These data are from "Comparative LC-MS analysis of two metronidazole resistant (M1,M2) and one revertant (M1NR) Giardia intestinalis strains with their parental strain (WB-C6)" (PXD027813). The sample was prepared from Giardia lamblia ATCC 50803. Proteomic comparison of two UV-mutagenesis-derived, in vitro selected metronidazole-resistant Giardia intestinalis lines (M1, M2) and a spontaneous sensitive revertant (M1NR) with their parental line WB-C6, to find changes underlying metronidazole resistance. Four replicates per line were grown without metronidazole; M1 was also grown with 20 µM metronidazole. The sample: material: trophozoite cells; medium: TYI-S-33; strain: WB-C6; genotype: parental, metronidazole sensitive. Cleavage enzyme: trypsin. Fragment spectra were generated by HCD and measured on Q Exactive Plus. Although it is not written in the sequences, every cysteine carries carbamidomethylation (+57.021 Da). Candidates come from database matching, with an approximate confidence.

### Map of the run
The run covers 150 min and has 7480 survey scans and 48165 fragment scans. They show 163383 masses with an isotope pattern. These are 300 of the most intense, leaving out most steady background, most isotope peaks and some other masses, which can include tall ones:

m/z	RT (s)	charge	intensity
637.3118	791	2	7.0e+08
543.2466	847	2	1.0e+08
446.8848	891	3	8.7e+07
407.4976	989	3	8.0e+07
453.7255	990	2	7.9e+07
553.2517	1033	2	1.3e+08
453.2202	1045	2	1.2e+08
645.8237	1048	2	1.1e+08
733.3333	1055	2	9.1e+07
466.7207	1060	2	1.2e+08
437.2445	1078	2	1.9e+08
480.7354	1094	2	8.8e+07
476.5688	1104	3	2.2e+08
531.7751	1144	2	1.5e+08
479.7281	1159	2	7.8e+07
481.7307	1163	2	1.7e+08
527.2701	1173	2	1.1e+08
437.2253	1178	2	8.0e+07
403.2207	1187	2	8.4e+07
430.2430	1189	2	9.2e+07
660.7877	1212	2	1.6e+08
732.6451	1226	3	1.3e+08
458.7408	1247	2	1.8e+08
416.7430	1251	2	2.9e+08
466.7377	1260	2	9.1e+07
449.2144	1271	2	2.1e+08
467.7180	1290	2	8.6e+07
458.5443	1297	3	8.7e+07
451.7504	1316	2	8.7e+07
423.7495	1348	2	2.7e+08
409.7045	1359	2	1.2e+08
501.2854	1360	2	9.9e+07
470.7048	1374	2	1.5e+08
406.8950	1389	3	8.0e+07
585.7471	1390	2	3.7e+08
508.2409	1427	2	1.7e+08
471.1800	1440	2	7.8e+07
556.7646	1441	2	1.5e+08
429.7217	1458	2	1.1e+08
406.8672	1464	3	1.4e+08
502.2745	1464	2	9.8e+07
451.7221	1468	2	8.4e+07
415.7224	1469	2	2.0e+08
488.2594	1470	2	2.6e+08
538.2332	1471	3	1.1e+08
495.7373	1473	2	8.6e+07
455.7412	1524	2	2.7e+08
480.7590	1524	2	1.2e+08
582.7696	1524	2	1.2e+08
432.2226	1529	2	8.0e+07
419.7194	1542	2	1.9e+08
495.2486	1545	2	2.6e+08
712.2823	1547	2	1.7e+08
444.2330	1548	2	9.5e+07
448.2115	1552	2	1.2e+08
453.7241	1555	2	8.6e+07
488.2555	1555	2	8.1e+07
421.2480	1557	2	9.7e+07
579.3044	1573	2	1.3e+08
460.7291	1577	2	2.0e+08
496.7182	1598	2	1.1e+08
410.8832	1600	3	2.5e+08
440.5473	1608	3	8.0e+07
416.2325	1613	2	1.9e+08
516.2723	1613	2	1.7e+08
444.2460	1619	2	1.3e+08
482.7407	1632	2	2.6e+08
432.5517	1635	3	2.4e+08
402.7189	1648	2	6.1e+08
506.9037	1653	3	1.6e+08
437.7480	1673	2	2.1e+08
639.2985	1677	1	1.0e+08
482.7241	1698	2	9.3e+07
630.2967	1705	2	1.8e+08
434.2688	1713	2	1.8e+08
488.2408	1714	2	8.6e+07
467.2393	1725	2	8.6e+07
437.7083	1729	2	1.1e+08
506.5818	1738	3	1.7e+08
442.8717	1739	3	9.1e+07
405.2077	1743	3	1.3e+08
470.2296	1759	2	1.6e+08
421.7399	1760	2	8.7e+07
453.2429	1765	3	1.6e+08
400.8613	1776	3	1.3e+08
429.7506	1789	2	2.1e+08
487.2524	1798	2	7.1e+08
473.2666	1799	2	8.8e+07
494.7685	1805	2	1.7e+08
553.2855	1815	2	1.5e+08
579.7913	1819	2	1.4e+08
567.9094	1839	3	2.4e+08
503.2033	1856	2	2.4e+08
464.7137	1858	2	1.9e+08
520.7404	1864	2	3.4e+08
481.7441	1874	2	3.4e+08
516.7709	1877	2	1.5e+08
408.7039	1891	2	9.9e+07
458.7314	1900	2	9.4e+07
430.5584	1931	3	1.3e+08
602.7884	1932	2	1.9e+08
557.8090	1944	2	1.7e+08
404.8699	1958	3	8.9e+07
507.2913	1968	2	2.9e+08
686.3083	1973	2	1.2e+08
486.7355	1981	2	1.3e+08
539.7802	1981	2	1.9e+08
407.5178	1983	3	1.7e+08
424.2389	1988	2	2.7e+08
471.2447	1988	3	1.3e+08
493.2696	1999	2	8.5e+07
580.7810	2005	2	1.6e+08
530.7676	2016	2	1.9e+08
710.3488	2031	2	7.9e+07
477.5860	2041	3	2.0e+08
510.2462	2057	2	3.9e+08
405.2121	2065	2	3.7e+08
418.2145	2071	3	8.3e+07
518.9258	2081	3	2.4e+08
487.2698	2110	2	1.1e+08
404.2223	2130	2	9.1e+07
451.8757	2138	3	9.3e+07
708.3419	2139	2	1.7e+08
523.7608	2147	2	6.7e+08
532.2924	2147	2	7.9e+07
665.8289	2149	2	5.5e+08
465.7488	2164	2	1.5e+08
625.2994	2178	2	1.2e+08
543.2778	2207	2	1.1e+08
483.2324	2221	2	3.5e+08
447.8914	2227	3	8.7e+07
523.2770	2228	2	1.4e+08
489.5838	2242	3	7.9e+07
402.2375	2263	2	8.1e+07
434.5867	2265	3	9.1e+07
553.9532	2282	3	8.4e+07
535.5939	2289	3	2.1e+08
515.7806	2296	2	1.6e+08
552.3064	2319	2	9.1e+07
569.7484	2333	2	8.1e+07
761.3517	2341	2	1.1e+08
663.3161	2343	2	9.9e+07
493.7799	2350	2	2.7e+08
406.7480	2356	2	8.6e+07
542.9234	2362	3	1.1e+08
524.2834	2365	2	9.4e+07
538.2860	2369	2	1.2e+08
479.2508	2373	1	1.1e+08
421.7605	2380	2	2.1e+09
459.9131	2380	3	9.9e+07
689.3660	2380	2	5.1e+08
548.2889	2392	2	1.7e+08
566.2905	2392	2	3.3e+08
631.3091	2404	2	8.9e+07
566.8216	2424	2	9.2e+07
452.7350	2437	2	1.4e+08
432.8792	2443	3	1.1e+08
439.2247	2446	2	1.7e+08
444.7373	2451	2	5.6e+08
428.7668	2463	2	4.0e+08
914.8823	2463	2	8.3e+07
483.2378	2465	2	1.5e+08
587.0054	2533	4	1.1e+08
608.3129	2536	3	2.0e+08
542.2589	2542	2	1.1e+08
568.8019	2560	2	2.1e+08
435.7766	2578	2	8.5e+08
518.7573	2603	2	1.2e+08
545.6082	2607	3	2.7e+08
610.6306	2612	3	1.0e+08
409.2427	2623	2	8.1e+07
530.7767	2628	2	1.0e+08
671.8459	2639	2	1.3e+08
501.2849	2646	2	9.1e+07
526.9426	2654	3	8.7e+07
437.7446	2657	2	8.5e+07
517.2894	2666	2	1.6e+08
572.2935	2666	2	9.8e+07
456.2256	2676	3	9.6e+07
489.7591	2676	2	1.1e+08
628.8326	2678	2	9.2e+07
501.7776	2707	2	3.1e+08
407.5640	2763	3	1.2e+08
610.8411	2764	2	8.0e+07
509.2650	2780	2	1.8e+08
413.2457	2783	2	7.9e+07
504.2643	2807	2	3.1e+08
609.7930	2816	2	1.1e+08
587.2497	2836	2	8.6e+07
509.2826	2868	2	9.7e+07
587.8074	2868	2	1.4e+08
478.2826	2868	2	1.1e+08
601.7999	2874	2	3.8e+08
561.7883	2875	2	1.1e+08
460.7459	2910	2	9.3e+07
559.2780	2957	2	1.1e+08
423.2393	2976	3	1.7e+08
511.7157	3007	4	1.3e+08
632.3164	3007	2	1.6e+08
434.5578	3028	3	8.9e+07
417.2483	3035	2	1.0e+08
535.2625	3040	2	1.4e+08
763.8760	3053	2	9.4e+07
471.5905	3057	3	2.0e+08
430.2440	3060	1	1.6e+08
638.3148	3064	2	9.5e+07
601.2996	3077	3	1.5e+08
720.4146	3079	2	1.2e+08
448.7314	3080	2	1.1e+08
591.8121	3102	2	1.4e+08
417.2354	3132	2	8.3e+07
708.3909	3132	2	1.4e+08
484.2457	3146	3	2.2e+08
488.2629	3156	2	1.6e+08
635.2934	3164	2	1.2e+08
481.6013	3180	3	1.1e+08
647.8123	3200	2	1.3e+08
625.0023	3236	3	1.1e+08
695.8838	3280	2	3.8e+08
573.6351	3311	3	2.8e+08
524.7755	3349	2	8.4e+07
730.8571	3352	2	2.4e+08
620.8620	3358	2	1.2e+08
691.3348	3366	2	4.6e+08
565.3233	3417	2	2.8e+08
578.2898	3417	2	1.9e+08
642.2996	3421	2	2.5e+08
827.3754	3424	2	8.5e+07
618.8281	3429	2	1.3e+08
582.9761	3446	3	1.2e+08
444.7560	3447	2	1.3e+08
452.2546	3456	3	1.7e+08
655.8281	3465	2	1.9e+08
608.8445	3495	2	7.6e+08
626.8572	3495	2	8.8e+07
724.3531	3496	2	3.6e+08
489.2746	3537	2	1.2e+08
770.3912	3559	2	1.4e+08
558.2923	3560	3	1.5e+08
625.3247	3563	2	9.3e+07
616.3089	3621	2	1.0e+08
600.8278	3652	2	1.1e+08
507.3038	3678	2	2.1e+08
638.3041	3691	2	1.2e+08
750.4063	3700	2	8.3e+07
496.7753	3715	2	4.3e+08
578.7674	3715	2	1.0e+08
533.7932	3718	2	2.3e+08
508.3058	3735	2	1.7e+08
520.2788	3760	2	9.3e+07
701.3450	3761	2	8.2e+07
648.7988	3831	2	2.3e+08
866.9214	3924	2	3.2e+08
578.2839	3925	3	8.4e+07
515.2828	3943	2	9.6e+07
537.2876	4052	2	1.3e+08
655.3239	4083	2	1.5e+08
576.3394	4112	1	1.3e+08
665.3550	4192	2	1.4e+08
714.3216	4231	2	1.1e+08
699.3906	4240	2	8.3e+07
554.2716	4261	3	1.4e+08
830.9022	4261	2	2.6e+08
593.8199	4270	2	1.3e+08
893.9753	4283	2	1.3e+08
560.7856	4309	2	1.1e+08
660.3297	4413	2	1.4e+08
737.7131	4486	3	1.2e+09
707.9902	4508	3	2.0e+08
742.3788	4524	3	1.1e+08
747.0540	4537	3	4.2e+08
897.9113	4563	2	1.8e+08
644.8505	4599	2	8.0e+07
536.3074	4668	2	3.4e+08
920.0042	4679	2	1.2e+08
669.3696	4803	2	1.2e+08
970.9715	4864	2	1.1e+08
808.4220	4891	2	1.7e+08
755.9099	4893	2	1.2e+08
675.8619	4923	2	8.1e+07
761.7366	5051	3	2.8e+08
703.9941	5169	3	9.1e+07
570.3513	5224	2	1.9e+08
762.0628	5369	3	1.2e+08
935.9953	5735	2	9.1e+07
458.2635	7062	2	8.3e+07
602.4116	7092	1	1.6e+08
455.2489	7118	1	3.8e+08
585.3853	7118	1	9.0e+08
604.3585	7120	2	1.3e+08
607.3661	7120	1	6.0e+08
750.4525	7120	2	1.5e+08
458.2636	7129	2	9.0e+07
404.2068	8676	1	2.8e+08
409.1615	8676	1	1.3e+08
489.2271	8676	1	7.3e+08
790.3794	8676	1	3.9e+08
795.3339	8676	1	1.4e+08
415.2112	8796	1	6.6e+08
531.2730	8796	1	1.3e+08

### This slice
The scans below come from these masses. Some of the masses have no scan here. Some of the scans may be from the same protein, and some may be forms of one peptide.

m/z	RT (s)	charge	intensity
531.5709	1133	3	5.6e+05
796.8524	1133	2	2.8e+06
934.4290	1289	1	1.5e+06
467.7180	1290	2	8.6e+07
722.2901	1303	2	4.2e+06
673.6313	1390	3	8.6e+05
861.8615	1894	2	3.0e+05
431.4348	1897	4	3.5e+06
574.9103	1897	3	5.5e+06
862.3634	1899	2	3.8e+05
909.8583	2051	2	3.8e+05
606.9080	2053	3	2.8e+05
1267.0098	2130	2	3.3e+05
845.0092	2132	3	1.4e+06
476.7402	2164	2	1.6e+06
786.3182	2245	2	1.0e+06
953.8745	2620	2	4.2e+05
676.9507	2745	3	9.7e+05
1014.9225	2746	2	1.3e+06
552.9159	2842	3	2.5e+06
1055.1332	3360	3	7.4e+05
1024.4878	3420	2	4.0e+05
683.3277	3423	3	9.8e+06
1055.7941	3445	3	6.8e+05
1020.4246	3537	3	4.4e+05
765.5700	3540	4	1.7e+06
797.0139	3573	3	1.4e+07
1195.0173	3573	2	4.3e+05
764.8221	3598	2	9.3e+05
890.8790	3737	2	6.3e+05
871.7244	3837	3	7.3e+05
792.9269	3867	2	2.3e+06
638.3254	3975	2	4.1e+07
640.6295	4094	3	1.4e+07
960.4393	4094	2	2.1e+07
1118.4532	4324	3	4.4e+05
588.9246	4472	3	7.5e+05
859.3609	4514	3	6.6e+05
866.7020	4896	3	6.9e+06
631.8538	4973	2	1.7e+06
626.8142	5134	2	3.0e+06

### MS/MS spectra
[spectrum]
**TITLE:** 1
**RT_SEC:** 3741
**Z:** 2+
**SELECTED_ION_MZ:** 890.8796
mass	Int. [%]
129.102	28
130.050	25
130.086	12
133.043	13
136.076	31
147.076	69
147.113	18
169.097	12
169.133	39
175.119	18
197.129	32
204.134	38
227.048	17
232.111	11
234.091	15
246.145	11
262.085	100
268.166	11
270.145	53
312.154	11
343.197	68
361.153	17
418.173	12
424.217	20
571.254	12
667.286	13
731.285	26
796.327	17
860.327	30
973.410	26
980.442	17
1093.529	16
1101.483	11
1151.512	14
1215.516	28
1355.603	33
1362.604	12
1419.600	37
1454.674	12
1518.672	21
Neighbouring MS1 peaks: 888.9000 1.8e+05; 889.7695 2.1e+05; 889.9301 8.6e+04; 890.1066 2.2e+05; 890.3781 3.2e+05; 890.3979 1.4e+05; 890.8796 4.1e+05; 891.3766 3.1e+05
Ions assigned: 147.113 y1, 204.134 y2, 424.217 y4, 571.254 y5, 731.285 y6, 860.327 y7, 973.410 y8, 1215.516 y10, 1419.600 y12, 1518.672 y13, 262.085 b2, 361.153 b3, 418.173 b4, 129.102 y1-H2O, 130.086 y1-NH3, 667.286 y6-CH4SO, 796.327 y7-CH4SO, 1151.512 y10-CH4SO, 1355.603 y12-CH4SO, 1454.674 y13-CH4SO, 234.091 a2, 133.043 imm C(cam), 136.076 imm Y
Likeliest peptide: TCVGFNQLECM(ox)GYGK selected as M+1 [99%]

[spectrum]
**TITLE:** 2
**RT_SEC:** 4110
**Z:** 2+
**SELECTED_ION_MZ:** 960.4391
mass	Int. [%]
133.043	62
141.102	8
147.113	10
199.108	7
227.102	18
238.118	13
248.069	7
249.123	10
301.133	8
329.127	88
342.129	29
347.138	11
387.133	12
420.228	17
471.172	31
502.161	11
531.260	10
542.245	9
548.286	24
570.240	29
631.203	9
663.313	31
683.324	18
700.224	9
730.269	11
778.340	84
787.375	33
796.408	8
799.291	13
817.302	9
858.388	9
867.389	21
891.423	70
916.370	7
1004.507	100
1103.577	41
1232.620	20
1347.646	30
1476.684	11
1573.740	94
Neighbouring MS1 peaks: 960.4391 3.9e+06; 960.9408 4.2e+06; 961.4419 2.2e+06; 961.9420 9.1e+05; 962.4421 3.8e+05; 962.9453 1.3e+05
Ions assigned: 147.113 y1, 420.228 y3, 548.286 y4, 663.313 y5, 778.340 y6, 891.423 y7, 1004.507 y8, 1103.577 y9, 1232.620 y10, 1347.646 y11, 1476.684 y12, 1573.740 y13, 787.375 y13²⁺, 867.389 y14²⁺, 347.138 b3, 817.302 b7, 916.370 b8, 531.260 y4-NH3, 858.388 y14-H2O²⁺, 329.127 b3-H2O, 799.291 b7-H2O, 199.108 int PE-CO, 227.102 int PE, 248.069 int SC, 342.129 int PED, 387.133 int CPE, 471.172 int PEDE, 502.161 int CPED, 570.240 int PEDEV, 683.324 int PEDEVL, 133.043 imm C(cam)
Likeliest peptide: VSCPEDEVLIDDQCIK [99%]

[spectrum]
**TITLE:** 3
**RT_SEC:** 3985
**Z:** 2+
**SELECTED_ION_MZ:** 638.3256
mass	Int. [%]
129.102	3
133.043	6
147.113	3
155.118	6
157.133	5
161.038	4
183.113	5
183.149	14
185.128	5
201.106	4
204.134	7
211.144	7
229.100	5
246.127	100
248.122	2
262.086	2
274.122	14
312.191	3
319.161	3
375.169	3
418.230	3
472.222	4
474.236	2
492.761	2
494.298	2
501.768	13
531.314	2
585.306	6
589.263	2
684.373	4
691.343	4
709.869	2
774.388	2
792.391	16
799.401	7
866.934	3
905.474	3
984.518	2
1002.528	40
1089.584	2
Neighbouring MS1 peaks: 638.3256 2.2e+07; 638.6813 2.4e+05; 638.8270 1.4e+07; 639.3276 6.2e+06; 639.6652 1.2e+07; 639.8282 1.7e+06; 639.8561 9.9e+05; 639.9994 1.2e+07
Ions assigned: 147.113 y1, 204.134 y2, 319.161 y3, 418.230 y4, 531.314 y5, 691.343 y6, 792.391 y7, 905.474 y8, 1002.528 y9, 501.768 y9²⁺, 274.122 b2, 585.306 b5, 129.102 y1-H2O, 774.388 y7-H2O, 984.518 y9-H2O, 492.761 y9-H2O²⁺, 133.043 a1, 246.127 a2, 183.149 int IP-CO, 211.144 int IP, 262.086 int TC, 312.191 int PIT, 375.169 int ITC, 472.222 int PITC, 474.236 int TCIV, 684.373 int PITCIV
Likeliest peptide: CIPITCIVDGK [99%]

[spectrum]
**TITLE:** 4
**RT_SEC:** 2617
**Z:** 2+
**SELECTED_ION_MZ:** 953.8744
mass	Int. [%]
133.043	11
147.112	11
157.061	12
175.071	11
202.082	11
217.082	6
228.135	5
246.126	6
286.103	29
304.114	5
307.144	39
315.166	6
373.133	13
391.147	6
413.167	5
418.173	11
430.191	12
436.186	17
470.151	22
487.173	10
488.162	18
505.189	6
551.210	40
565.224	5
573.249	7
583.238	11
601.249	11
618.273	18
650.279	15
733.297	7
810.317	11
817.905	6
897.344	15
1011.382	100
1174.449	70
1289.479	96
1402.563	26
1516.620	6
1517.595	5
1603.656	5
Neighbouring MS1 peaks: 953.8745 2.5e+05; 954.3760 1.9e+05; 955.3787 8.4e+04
Ions assigned: 147.112 y1, 307.144 y2, 436.186 y3, 551.210 y4, 650.279 y5, 810.317 y6, 897.344 y7, 1011.382 y9, 1174.449 y10, 1289.479 y11, 1402.563 y12, 1516.620 y13, 1603.656 y14, 175.071 b2, 304.114 b3, 391.147 b4, 505.189 b5, 618.273 b6, 733.297 b7, 418.173 y3-H2O, 157.061 b2-H2O, 286.103 b3-H2O, 373.133 b4-H2O, 487.173 b5-H2O, 488.162 b5-NH3, 601.249 b6-NH3, 202.082 int SN, 217.082 int SE, 228.135 int NL, 315.166 int SNL, 430.191 int SNLD, 133.043 imm C(cam)
Likeliest peptide: SSESNLDYGGSCVDECK [99%]

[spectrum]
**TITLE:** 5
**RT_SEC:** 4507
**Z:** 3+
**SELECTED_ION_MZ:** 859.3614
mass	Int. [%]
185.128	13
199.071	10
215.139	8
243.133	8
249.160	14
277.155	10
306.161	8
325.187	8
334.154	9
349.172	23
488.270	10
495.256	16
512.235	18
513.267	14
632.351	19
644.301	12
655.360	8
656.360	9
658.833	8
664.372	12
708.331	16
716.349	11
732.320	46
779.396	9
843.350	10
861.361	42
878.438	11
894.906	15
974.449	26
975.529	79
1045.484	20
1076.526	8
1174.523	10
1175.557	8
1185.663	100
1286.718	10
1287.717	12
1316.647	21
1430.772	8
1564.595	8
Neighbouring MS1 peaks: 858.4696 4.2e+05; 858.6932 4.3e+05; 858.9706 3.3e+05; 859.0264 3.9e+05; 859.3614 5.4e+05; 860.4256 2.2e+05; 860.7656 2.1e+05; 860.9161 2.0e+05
Ions assigned: 349.172 y3, 512.235 y4, 732.320 y6, 861.361 y7, 974.449 y8, 1045.484 y9, 1174.523 y10, 277.155 b2, 843.350 y7-H2O, 249.160 a2
Likeliest peptide: YLTSTGQCVDDCEALEGYYSDK selected as M+2 [90%]

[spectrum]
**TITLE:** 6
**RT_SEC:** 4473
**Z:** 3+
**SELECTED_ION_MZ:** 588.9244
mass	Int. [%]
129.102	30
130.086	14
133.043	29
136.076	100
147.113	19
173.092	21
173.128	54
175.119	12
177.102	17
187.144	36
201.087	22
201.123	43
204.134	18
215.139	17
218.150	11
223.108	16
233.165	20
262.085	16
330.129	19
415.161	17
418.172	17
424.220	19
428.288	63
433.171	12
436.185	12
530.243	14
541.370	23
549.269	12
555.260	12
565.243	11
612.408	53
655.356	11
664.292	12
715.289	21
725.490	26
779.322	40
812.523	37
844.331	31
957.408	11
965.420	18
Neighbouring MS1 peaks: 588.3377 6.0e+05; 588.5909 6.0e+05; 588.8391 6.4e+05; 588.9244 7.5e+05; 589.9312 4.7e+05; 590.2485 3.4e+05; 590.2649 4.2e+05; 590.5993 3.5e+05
Ions assigned: 147.113 y1, 204.134 y2, 424.220 y4, 555.260 y5, 715.289 y6, 844.331 y7, 957.408 y8, 262.085 b2, 418.172 b4, 565.243 b5, 129.102 y1-H2O, 130.086 y1-NH3, 133.043 imm C(cam), 136.076 imm Y
Likeliest peptide: TCVGFNQLECMGYGK selected as M+1 [99%]

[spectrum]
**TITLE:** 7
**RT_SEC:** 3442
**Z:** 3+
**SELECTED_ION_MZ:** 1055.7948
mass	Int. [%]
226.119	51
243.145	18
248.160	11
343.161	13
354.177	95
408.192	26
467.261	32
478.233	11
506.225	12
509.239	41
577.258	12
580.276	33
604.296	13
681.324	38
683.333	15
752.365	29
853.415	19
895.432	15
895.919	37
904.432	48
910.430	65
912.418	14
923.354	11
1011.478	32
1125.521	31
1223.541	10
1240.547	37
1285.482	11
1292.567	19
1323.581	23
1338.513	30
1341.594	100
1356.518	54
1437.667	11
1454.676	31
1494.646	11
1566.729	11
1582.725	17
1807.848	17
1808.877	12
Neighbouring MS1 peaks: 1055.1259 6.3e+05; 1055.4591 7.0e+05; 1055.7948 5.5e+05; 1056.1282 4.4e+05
Ions assigned: 248.160 y2, 408.192 y3, 509.239 y4, 580.276 y5, 681.324 y6, 752.365 y7, 853.415 y8, 910.430 y9, 1011.478 y10, 1125.521 y11, 1240.547 y12, 1341.594 y13, 1454.676 y14, 1582.725 y15, 1807.848 y17, 904.432 y17²⁺, 506.225 b5, 577.258 b6, 923.354 b9, 1285.482 b12, 1356.518 b13, 1323.581 y13-H2O, 895.919 y17-NH3²⁺, 1338.513 b13-H2O, 478.233 a5, 226.119 int PQ, 343.161 int N(deam)GVA, 354.177 int PQQ, 467.261 int PQQI, 683.333 int PQQITD
Likeliest peptide: AYN(deam)GVAGCETCTAPQQITDNTGTATATCTK selected as M+2 [90%]

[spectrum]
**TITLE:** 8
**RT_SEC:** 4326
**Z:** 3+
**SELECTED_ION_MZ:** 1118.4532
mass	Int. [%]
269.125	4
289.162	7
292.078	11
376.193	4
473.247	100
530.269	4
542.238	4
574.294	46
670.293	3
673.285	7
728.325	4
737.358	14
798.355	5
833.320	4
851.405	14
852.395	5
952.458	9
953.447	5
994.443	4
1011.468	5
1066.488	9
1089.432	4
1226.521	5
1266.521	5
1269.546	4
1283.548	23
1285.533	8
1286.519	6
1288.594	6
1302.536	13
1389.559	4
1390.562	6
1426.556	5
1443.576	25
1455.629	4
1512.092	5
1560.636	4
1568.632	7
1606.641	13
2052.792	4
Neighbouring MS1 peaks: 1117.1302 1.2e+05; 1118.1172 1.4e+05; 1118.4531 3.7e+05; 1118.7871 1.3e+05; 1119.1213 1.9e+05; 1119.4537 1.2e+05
Ions assigned: 289.162 y3, 376.193 y4, 473.247 y5, 574.294 y6, 737.358 y7, 851.405 y8, 952.458 y9, 1066.488 y10, 1226.521 y11, 1283.548 y12, 1443.576 y13, 1606.641 y14, 292.078 b2, 673.285 b6, 833.320 b7, 1089.432 b9, 1302.536 b11, 1389.559 b12, 1560.636 b14, 1266.521 y12-NH3, 1426.556 y13-NH3, 1285.533 b11-NH3, 2052.792 b17-NH3, 269.125 int PNG, 542.238 int PNGLC, 1390.562 b12 M+1
Likeliest peptide: MCPNGLCQQNVSGNWYCGCNTNYTPSGGR selected as M+1 [99%]

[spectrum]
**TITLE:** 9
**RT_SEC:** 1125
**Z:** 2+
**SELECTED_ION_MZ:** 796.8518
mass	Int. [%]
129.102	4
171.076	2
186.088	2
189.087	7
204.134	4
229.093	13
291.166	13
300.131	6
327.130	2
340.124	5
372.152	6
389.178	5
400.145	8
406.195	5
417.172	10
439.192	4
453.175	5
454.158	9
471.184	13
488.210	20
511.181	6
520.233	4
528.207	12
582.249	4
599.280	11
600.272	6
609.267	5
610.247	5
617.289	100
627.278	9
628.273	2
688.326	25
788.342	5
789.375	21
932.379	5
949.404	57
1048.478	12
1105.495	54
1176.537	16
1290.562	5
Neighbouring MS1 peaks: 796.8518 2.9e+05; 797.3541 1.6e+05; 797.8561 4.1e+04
Ions assigned: 204.134 y2, 291.166 y3, 406.195 y4, 520.233 y5, 617.289 y6, 688.326 y7, 789.375 y8, 949.404 y9, 1048.478 y10, 1105.495 y11, 1176.537 y12, 189.087 b2, 417.172 b4, 488.210 b5, 129.102 y1-H2O, 599.280 y6-H2O, 932.379 y9-NH3, 171.076 b2-H2O, 400.145 b4-NH3, 471.184 b5-NH3, 528.207 b6-NH3, 627.278 b7-NH3, 389.178 a4, 788.342 prec-NH3²⁺, 186.088 int NA, 229.093 int NN, 300.131 int NNA, 327.130 int PND
Likeliest peptide: STNNAGVCTAPNDSGK [99%]

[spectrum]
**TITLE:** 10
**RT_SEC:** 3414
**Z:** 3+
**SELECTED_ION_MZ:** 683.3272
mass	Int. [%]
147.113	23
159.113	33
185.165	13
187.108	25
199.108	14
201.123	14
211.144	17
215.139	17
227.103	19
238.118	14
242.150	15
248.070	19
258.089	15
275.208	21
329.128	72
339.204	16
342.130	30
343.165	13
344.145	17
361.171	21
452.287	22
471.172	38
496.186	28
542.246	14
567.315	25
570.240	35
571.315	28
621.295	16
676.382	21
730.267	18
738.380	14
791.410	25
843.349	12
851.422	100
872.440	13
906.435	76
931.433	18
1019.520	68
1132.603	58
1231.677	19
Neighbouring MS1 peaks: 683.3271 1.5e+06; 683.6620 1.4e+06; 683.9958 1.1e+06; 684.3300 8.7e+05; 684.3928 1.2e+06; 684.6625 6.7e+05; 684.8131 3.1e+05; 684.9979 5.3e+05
Compared with scan 2, the neutral mass is about 128.10 Da heavier. Shared peaks include that scan's y1. Shifted by that mass: that scan's y4 to 676.382 (y5 here), y5 to 791.410 (y6 here), y6 to 906.435 (y7 here), y7 to 1019.520 (y8 here), y8 to 1132.603 (y9 here).
Ions assigned: 147.113 y1, 275.208 y2, 676.382 y5, 791.410 y6, 906.435 y7, 1019.520 y8, 1132.603 y9, 1231.677 y10, 738.380 y12²⁺, 851.422 y14²⁺, 931.433 y15²⁺, 621.295 y15³⁺, 187.108 b2, 329.128 b3-H2O, 159.113 a2, 199.108 int PE-CO, 227.103 int PE, 248.070 int SC, 258.089 int CP, 342.130 int PED, 344.145 int DEV, 471.172 int PEDE, 570.240 int PEDEV
Likeliest peptide: VSCPEDEVLIDDQCIKK [99%]

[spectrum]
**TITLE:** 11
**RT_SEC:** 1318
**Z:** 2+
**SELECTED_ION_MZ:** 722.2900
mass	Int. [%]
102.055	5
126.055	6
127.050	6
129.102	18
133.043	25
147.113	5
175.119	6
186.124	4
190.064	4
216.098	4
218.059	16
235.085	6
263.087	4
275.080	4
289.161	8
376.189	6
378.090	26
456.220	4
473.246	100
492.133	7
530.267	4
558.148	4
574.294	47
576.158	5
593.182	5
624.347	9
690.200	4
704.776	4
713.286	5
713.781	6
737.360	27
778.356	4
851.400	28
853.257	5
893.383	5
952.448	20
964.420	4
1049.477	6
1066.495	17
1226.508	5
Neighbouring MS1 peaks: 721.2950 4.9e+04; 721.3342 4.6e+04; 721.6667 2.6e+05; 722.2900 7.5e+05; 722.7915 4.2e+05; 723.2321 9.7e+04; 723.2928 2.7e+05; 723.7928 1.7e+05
Ions assigned: 175.119 y1, 289.161 y3, 376.189 y4, 473.246 y5, 574.294 y6, 737.360 y7, 851.400 y8, 952.448 y9, 1066.495 y10, 218.059 b2, 378.090 b3, 492.133 b4, 593.182 b5, 456.220 y5-NH3, 576.158 b5-NH3, 690.200 b6-NH3, 853.257 b7-NH3, 133.043 a1, 190.064 a2, 713.286 prec-H2O²⁺, 713.781 prec-NH3²⁺, 216.098 int NT, 275.080 int CN
Likeliest peptide: CGCNTNYTPSGGR [99%]

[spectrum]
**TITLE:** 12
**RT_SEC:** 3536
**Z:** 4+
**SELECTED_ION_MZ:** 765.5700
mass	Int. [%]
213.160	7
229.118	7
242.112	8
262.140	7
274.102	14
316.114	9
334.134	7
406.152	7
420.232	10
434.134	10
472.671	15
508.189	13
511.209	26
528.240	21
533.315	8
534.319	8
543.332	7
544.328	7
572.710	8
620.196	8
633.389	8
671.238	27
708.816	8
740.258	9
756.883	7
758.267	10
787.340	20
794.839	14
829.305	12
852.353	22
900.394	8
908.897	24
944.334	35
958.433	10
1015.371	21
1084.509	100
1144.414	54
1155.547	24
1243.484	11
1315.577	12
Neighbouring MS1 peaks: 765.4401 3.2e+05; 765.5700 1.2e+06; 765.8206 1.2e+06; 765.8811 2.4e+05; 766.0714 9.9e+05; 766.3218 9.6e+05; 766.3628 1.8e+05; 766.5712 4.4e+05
Ions assigned: 262.140 y2, 528.240 y4, 787.340 y6, 1084.509 y9, 1155.547 y10, 1315.577 y11, 708.816 y12²⁺, 794.839 y14²⁺, 852.353 y15²⁺, 908.897 y16²⁺, 958.433 y17²⁺, 511.209 b4, 671.238 b5, 758.267 b6, 829.305 b7, 944.334 b8, 472.671 b8²⁺, 1015.371 b9, 508.189 b9²⁺, 1144.414 b10, 572.710 b10²⁺, 1243.484 b11, 740.258 b6-H2O, 406.152 b7-H2O²⁺, 213.160 int VL, 229.118 int EV, 274.102 int SAD, 316.114 int DAE, 434.134 int CSAD
Likeliest peptide: HCNVCSADAEVLDGDTCAPSICVHEDK [99%]

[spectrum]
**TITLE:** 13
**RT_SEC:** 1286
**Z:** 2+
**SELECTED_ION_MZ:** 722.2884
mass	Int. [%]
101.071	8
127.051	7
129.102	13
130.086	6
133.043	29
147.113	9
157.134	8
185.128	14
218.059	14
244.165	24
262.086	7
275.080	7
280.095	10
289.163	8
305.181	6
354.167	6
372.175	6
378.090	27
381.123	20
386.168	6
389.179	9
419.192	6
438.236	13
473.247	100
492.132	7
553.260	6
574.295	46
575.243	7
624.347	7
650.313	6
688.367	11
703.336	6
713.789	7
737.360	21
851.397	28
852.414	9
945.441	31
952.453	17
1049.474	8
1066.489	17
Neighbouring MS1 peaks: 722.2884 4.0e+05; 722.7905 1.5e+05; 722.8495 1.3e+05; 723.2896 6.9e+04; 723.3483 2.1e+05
The same precursor as scan 11. Shared peaks include that scan's b4, y3, y5, y6, y7, y8, y9 and y10.
Ions assigned: 289.163 y3, 473.247 y5, 574.295 y6, 737.360 y7, 851.397 y8, 952.453 y9, 1066.489 y10, 218.059 b2, 378.090 b3, 492.132 b4, 1049.474 y10-NH3, 133.043 a1, 275.080 int CN
Likeliest peptide: CGCNTNYTPSGGR [99%]

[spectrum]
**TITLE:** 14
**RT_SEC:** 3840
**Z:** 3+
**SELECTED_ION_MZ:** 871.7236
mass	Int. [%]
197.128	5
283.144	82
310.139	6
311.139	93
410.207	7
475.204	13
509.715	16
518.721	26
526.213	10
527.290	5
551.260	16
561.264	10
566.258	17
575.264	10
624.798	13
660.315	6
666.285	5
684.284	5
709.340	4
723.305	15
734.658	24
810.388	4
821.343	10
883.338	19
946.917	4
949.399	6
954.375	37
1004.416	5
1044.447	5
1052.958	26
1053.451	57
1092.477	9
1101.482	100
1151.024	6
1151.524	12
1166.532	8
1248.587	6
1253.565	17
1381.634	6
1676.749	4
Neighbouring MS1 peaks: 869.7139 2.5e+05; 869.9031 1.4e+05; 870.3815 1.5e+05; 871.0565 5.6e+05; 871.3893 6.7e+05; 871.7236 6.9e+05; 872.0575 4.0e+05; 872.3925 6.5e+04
Ions assigned: 551.260 y5, 666.285 y6, 723.305 y7, 883.338 y8, 954.375 y9, 1053.451 y10, 1166.532 y11, 1253.565 y12, 1381.634 y13, 1676.749 y16, 946.917 y18²⁺, 1004.416 y19²⁺, 1052.958 y20²⁺, 1101.482 y21²⁺, 734.658 y21³⁺, 1151.024 y22²⁺, 311.139 b2, 410.207 b3, 518.721 y10-NH3²⁺, 575.264 y11-NH3²⁺, 1044.447 y20-NH3²⁺, 1092.477 y21-H2O²⁺, 283.144 a2, 197.128 int VP, 310.139 int PPD, 526.213 int PPDTD, 1151.524 y22²⁺ M+1
Likeliest peptide: YFVPPDTDASHQSIVACGDTSGMR selected as M+2 [99%]

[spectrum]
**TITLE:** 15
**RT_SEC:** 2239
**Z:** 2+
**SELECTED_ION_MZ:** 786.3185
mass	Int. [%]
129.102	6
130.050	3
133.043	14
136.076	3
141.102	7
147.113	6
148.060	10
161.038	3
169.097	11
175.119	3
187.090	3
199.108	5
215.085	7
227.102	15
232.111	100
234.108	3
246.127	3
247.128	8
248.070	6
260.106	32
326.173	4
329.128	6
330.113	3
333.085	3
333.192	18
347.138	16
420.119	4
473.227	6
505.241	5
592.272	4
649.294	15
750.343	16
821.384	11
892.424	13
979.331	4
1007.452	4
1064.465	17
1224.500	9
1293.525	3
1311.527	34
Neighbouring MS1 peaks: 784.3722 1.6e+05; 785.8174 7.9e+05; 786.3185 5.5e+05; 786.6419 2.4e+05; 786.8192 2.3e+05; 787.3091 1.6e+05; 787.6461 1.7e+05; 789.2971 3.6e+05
Ions assigned: 147.113 y1, 333.192 y2, 505.241 y4, 592.272 y5, 649.294 y6, 750.343 y7, 821.384 y8, 892.424 y9, 1007.452 y10, 1064.465 y11, 1224.500 y12, 1311.527 y13, 260.106 b2, 347.138 b3, 129.102 y1-H2O, 1293.525 y13-H2O, 329.128 b3-H2O, 133.043 a1, 232.111 a2, 248.070 int SC, 333.085 int CGD, 420.119 int SCGD
Likeliest peptide: CVSCGDAATGSGDWK selected as M+1 [99%]

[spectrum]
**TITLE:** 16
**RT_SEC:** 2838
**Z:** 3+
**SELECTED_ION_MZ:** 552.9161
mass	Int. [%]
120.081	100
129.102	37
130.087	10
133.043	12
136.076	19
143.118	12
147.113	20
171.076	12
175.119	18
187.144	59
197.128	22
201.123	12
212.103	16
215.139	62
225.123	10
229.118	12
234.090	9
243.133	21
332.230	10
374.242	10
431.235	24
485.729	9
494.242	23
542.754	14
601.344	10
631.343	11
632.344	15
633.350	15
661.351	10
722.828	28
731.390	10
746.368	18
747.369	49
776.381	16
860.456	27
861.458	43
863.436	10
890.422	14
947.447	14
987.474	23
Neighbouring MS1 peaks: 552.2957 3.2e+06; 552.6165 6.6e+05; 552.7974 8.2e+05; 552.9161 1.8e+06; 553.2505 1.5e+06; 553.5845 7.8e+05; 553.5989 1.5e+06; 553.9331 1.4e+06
Ions assigned: 147.113 y1, 332.230 y3, 661.351 y6, 776.381 y7, 890.422 y8, 987.474 y9, 494.242 y9²⁺, 129.102 y1-H2O, 130.087 y1-NH3, 485.729 y9-NH3²⁺, 133.043 a1, 234.090 a2, 120.081 imm F
Likeliest peptide: CTGGFFPNDDVDGKK [90%]

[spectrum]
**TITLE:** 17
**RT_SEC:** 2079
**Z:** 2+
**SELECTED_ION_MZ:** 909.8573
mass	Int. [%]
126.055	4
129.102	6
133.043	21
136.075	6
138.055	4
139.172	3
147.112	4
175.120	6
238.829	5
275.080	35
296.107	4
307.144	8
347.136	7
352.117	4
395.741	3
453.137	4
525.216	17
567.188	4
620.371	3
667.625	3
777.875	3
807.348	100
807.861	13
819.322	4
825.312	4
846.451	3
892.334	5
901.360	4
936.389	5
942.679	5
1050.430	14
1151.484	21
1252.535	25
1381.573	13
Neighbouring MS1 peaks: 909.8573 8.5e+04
Ions assigned: 147.112 y1, 307.144 y2, 525.216 y4, 807.348 y7, 936.389 y8, 1050.430 y9, 1151.484 y10, 1252.535 y11, 1381.573 y12, 275.080 b3, 567.188 b5, 129.102 y1-H2O, 347.136 int QSM, 133.043 imm C(cam), 136.075 imm Y
Likeliest peptide: GGCYETTNEPGQSMCK [99%]

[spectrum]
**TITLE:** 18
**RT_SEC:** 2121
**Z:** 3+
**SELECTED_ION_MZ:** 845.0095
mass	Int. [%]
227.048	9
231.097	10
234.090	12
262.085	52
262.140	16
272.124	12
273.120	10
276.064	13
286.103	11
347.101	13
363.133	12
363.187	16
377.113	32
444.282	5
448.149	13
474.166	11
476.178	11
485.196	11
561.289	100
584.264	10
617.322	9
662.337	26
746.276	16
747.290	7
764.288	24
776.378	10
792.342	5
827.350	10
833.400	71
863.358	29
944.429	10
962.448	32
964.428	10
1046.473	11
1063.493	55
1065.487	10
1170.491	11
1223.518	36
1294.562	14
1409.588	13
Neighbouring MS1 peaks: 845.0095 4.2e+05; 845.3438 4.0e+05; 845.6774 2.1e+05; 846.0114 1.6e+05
Ions assigned: 262.140 y2, 363.187 y3, 561.289 y5, 662.337 y6, 776.378 y7, 833.400 y8, 962.448 y9, 1063.493 y10, 1223.518 y11, 1294.562 y12, 1409.588 y13, 262.085 b2, 363.133 b3, 764.288 b8, 863.358 b9, 944.429 y9-H2O, 1046.473 y10-NH3, 474.166 b4-H2O, 746.276 b8-H2O, 234.090 a2, 231.097 int TE, 273.120 int GNT, 276.064 int CD, 347.101 int CDA, 377.113 int TCD, 448.149 int TCDA, 476.178 int VTCD
Likeliest peptide: TCTESGGAVTCDACTEGNTPTTDK [99%]

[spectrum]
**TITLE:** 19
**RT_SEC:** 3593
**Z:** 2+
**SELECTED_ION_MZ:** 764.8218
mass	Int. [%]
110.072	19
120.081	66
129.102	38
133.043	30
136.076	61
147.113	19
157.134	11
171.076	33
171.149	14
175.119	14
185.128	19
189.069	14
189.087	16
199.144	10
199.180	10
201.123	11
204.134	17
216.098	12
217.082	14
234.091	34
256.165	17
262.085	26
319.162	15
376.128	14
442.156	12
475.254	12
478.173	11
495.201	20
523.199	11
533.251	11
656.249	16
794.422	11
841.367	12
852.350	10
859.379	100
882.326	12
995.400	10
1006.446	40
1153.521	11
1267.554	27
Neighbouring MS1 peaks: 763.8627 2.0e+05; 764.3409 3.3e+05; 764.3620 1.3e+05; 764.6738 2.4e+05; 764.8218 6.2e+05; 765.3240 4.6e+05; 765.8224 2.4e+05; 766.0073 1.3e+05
Relative to scan 16, the neutral mass is about 128.10 Da lighter. Shared peaks include scan 16's y1. Moved by the same mass: scan 16's y3 to 204.134 (y2 here), y6 to 533.251 (y5 here), y9 to 859.379 (y8 here).
Ions assigned: 147.113 y1, 204.134 y2, 319.162 y3, 533.251 y5, 859.379 y8, 1006.446 y9, 1153.521 y10, 1267.554 y12, 262.085 b2, 376.128 b4, 523.199 b5, 129.102 y1-H2O, 841.367 y8-H2O, 133.043 a1, 234.091 a2, 495.201 a5, 216.098 int TGG, 442.156 int PNDD, 656.249 int PNDDVD, 120.081 imm F
Likeliest peptide: CTGGFFPNDDVDGK [99%]

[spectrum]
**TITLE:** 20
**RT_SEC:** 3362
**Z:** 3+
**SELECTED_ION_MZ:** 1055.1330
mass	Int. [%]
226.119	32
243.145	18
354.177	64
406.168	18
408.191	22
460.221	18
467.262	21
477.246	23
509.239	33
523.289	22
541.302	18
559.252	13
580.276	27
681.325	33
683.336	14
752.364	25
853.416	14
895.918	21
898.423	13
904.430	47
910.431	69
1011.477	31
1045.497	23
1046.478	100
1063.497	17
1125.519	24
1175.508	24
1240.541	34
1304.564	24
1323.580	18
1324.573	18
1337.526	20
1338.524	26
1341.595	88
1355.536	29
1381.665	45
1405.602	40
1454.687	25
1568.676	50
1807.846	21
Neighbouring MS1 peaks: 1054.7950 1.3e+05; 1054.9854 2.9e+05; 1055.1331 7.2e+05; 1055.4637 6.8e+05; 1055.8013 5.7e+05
Ions assigned: 408.191 y3, 509.239 y4, 580.276 y5, 681.325 y6, 752.364 y7, 853.416 y8, 910.431 y9, 1011.477 y10, 1125.519 y11, 1240.541 y12, 1341.595 y13, 1454.687 y14, 1807.846 y17, 904.430 y17²⁺, 406.168 b4, 1355.536 b13, 1323.580 y13-H2O, 1324.573 y13-NH3, 895.918 y17-NH3²⁺, 559.252 b6-NH3, 1337.526 b13-H2O, 226.119 int PQ, 354.177 int PQQ, 467.262 int PQQI, 683.336 int PQQITD, 1338.524 b13-H2O M+1
Likeliest peptide: AYNGVAGCETCTAPQQITDNTGTATATCTK selected as M+1 [90%]

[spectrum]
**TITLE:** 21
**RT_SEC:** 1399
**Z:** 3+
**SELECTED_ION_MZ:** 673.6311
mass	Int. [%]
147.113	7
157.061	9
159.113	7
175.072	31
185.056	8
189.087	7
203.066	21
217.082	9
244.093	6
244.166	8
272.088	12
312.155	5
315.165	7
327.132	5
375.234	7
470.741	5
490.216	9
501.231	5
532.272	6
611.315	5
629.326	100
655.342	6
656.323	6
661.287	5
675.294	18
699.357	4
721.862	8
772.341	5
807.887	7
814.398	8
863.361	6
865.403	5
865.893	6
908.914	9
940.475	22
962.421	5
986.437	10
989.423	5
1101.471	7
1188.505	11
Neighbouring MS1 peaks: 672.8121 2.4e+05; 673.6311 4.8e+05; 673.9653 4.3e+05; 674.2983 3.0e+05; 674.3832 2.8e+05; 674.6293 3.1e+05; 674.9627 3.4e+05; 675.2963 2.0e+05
Ions assigned: 147.113 y1, 532.272 y5, 629.326 y6, 315.165 y6²⁺, 940.475 y9, 470.741 y9²⁺, 721.862 y14²⁺, 807.887 y16²⁺, 865.403 y17²⁺, 908.914 y18²⁺, 203.066 b2, 611.315 y6-H2O, 185.056 b2-H2O, 272.088 b3-H2O, 175.072 a2, 189.087 int TD-CO, 217.082 int TD, 312.155 int PVD
Likeliest peptide: DSSDGDGTDTKPVDPPSSNK [90%]

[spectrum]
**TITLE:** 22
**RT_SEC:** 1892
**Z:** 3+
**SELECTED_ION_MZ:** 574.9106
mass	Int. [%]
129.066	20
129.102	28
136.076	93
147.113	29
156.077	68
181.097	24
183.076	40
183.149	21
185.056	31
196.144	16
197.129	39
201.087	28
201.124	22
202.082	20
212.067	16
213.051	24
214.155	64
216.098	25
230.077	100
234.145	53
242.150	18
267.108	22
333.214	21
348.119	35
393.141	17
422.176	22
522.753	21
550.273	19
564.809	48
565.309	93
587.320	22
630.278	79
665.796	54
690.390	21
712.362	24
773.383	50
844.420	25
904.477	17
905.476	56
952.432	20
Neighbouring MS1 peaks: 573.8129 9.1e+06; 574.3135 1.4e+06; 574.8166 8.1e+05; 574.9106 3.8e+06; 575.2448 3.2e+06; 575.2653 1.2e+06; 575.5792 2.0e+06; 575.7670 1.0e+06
Ions assigned: 156.077 y1, 422.176 y3, 550.273 y4, 952.432 y7, 630.278 y10²⁺, 665.796 y11²⁺, 230.077 b2, 393.141 b3, 267.108 y2-H2O, 212.067 b2-H2O, 213.051 b2-NH3, 202.082 a2, 216.098 int AGS, 136.076 imm Y
Likeliest peptide: DNYAGSYCEIKHEH [99%]

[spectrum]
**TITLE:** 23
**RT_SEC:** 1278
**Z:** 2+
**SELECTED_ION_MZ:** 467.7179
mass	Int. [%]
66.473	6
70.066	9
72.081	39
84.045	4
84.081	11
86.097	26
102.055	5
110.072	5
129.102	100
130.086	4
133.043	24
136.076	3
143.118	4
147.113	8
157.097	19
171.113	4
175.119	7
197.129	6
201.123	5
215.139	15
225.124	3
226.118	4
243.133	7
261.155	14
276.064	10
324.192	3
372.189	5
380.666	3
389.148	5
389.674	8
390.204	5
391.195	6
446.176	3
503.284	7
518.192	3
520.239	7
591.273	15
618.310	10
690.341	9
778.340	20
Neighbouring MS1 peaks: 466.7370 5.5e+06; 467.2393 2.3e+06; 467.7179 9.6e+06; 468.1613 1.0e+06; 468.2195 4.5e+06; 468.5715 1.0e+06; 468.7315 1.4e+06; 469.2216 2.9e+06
Ions assigned: 147.113 y1, 261.155 y2, 503.284 y4, 618.310 y5, 778.340 y6, 389.674 y6²⁺, 157.097 b2, 130.086 y1-NH3, 372.189 y3-H2O, 380.666 y6-H2O²⁺, 129.102 a2, 276.064 int CD, 389.148 int CDI, 518.192 int CDIE, 72.081 imm V, 84.045 imm E-H2O, 84.081 imm K-NH3, 86.097 imm L/I, 102.055 imm E, 133.043 imm C(cam)
Likeliest peptide: GVCDIENK [99%]
Probably co-isolated: EIVAETDR, charge 2, m/z 466.74; its peaks: 175.119 y1, 243.133 b2, 391.195 y3, 520.239 y4, 591.273 y5, 690.341 y6

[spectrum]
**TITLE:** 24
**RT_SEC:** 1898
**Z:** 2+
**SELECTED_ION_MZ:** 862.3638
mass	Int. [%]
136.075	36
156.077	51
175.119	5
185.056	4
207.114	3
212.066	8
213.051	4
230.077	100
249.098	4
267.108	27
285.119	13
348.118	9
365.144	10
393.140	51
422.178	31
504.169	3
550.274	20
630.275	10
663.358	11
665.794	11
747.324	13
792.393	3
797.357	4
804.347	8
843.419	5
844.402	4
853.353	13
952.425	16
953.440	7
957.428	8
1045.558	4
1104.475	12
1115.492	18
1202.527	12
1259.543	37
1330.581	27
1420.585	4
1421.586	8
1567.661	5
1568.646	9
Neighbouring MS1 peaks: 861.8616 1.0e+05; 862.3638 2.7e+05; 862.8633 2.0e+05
Ions assigned: 156.077 y1, 285.119 y2, 422.178 y3, 550.274 y4, 663.358 y5, 792.393 y6, 952.425 y7, 1115.492 y8, 1202.527 y9, 1259.543 y10, 630.275 y10²⁺, 1330.581 y11, 665.794 y11²⁺, 747.324 y12²⁺, 804.347 y13²⁺, 230.077 b2, 393.140 b3, 1567.661 b13, 267.108 y2-H2O, 212.066 b2-H2O, 213.051 b2-NH3, 504.169 b5-NH3, 1420.585 b12-H2O, 1421.586 b12-NH3, 365.144 a3, 853.353 prec-NH3²⁺, 136.075 imm Y
Likeliest peptide: DNYAGSYCEIKHEH selected as M+1 [99%]

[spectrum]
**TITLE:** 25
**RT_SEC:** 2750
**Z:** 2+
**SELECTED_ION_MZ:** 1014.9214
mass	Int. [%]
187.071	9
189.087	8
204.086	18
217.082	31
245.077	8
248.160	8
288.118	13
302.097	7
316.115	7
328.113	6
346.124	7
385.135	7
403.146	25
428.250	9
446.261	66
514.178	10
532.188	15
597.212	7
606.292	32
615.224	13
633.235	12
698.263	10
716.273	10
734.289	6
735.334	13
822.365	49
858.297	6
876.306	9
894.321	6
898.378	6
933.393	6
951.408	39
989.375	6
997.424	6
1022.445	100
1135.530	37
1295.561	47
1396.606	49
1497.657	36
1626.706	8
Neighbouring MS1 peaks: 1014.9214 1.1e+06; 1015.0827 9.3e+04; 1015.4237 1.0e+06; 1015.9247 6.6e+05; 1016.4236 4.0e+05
Ions assigned: 248.160 y2, 446.261 y4, 606.292 y5, 735.334 y6, 822.365 y7, 951.408 y8, 1022.445 y9, 1135.530 y10, 1295.561 y11, 1396.606 y12, 1497.657 y13, 1626.706 y14, 217.082 b2, 288.118 b3, 403.146 b4, 532.188 b5, 633.235 b6, 734.289 b7, 894.321 b8, 428.250 y4-H2O, 933.393 y8-H2O, 898.378 y16-NH3²⁺, 385.135 b4-H2O, 514.178 b5-H2O, 615.224 b6-H2O, 716.273 b7-H2O, 876.306 b8-H2O, 189.087 a2, 187.071 int DA, 245.077 int DE, 302.097 int DAD, 316.115 int ADE, 328.113 int DET-H2O, 346.124 int DET
Likeliest peptide: TDADETTCIAESECPTTK [99%]

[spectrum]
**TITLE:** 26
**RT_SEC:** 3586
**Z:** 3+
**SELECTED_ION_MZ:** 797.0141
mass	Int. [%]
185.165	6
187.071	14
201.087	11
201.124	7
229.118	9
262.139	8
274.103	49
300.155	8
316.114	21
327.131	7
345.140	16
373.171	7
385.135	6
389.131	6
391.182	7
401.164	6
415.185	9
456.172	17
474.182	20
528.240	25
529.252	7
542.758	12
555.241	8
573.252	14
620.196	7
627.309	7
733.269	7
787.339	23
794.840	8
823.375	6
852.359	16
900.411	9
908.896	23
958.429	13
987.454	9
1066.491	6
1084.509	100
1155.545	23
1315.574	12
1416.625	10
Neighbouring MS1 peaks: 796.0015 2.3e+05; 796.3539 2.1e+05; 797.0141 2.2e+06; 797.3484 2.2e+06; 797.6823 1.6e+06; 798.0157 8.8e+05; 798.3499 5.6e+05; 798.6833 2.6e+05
Compared with scan 12, the neutral mass is about 670.23 Da lighter. Shared peaks include that scan's y6, y9, y10, y11, y14²⁺, y15²⁺, y16²⁺ and y17²⁺. Shifted by that mass: that scan's b8 to 274.103 (b3 here), b9 to 345.140 (b4 here), b10 to 474.182 (b5 here), b11 to 573.252 (b6 here).
Ions assigned: 262.139 y2, 391.182 y3, 528.240 y4, 627.309 y5, 787.339 y6, 987.454 y8, 1084.509 y9, 542.758 y9²⁺, 1155.545 y10, 1315.574 y11, 1416.625 y12, 794.840 y14²⁺, 852.359 y15²⁺, 908.896 y16²⁺, 958.429 y17²⁺, 274.103 b3, 345.140 b4, 474.182 b5, 573.252 b6, 373.171 y3-H2O, 1066.491 y9-H2O, 327.131 b4-H2O, 456.172 b5-H2O, 555.241 b6-H2O, 187.071 int AD, 201.087 int AE, 201.124 int SI, 229.118 int EV, 300.155 int AEV, 316.114 int DAE, 389.131 int DGDT, 401.164 int LDGD, 415.185 int DAEV
Likeliest peptide: SADAEVLDGDTCAPSICVHEDK [99%]

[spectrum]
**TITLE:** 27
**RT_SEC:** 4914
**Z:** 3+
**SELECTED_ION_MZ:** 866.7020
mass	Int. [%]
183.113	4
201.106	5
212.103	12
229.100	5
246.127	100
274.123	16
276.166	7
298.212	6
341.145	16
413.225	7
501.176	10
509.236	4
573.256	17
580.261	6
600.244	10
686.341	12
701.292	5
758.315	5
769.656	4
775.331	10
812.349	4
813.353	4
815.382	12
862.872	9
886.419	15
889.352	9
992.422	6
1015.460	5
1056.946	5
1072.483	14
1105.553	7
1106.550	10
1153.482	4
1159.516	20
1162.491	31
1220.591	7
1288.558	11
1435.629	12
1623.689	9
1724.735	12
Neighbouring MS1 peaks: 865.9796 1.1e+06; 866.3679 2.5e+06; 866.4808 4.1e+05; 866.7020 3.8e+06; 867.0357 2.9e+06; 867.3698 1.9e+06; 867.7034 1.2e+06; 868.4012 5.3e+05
Ions assigned: 276.166 y2, 413.225 y3, 573.256 y4, 686.341 y5, 815.382 y6, 886.419 y7, 1015.460 y8, 1072.483 y9, 1159.516 y10, 580.261 y10²⁺, 1288.558 y11, 1435.629 y12, 1623.689 y14, 812.349 y14²⁺, 1724.735 y15, 862.872 y15²⁺, 992.422 y17²⁺, 1056.946 y18²⁺, 274.123 b2, 775.331 y13-NH3²⁺, 1153.482 y20-H2O²⁺, 246.127 a2, 212.103 int PN, 341.145 int PNE, 501.176 int PNEC, 600.244 int PNECV, 701.292 int PNECVT
Likeliest peptide: CIPNECVTGMFESGEAEICHTR selected as M+1 [99%]

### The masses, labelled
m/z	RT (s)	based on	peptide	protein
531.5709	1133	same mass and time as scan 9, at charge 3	STNNAGVCTAPNDSGK	VSP (A0A644EY08)
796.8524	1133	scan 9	STNNAGVCTAPNDSGK	VSP (A0A644EY08)
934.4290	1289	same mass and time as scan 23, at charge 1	GVCDIENK	Tenascin-like protein (A8B2G0)
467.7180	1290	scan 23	GVCDIENK	Tenascin-like protein (A8B2G0)
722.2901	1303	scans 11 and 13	CGCNTNYTPSGGR	Tenascin-like protein (A8B2G0)
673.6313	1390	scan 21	DSSDGDGTDTKPVDPPSSNK	VSP (A0A644EY08)
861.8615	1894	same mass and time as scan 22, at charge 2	DNYAGSYCEIKHEH	Tenascin-like protein (A8B2G0)
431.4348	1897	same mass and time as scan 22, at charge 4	DNYAGSYCEIKHEH	Tenascin-like protein (A8B2G0)
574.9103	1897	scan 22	DNYAGSYCEIKHEH	Tenascin-like protein (A8B2G0)
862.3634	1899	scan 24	DNYAGSYCEIKHEH selected as M+1	Tenascin-like protein (A8B2G0)
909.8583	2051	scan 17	GGCYETTNEPGQSMCK	VSP (A0A644EY08)
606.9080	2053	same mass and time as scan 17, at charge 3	GGCYETTNEPGQSMCK	VSP (A0A644EY08)
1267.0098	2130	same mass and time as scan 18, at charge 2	TCTESGGAVTCDACTEGNTPTTDK	VSP (A0A644EY08)
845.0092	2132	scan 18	TCTESGGAVTCDACTEGNTPTTDK	VSP (A0A644EY08)
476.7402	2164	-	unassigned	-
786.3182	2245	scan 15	CVSCGDAATGSGDWK selected as M+1	VSP (A0A644EY08)
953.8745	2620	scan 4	SSESNLDYGGSCVDECK	VSP (A0A644EY08)
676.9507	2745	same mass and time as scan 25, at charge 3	TDADETTCIAESECPTTK	VSP (A0A644EY08)
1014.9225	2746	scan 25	TDADETTCIAESECPTTK	VSP (A0A644EY08)
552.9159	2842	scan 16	CTGGFFPNDDVDGKK	VSP (A0A644EY08)
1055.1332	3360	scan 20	AYNGVAGCETCTAPQQITDNTGTATATCTK selected as M+1	VSP (A0A644EY08)
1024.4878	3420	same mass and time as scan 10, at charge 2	VSCPEDEVLIDDQCIKK	Tenascin-like protein (A8B2G0)
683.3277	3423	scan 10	VSCPEDEVLIDDQCIKK	Tenascin-like protein (A8B2G0)
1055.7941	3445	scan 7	AYN(deam)GVAGCETCTAPQQITDNTGTATATCTK selected as M+2	VSP (A0A644EY08)
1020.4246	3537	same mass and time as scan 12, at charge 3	HCNVCSADAEVLDGDTCAPSICVHEDK	Tenascin-like protein (A8B2G0)
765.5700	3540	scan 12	HCNVCSADAEVLDGDTCAPSICVHEDK	Tenascin-like protein (A8B2G0)
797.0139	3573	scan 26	SADAEVLDGDTCAPSICVHEDK	Tenascin-like protein (A8B2G0)
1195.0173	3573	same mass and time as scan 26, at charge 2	SADAEVLDGDTCAPSICVHEDK	Tenascin-like protein (A8B2G0)
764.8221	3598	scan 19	CTGGFFPNDDVDGK	VSP (A0A644EY08)
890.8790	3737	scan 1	TCVGFNQLECM(ox)GYGK selected as M+1	Tenascin-like protein (A8B2G0)
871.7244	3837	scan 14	YFVPPDTDASHQSIVACGDTSGMR selected as M+2	VSP (A0A644EY08)
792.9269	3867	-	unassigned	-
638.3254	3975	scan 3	CIPITCIVDGK	Tenascin-like protein (A8B2G0)
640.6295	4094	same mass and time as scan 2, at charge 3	VSCPEDEVLIDDQCIK	Tenascin-like protein (A8B2G0)
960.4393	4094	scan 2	VSCPEDEVLIDDQCIK	Tenascin-like protein (A8B2G0)
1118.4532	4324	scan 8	MCPNGLCQQNVSGNWYCGCNTNYTPSGGR selected as M+1	Tenascin-like protein (A8B2G0)
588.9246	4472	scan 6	TCVGFNQLECMGYGK selected as M+1	Tenascin-like protein (A8B2G0)
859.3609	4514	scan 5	YLTSTGQCVDDCEALEGYYSDK selected as M+2	VSP (A0A644EY08)
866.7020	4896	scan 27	CIPNECVTGMFESGEAEICHTR selected as M+1	Tenascin-like protein (A8B2G0)
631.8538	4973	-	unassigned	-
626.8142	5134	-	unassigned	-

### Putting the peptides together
- Scans 1, 2, 3, 6, 8, 10, 11, 12, 13, 22, 23, 24, 26 and 27: 11 peptides of Tenascin-like protein (GL50803_0010330, A8B2G0). These scans cover residues 13-44, 64-133, 145-171 and 244-257 of its 257 residues.
- Scans 4, 5, 7, 9, 14, 15, 16, 17, 18, 19, 20, 21 and 25: 12 peptides of VSP (GL50803_0050379, A0A644EY08). These scans cover residues 84-139, 149-178, 187-204, 257-271, 313-327, 345-368, 396-417, 451-467 and 632-651 of its 687 residues.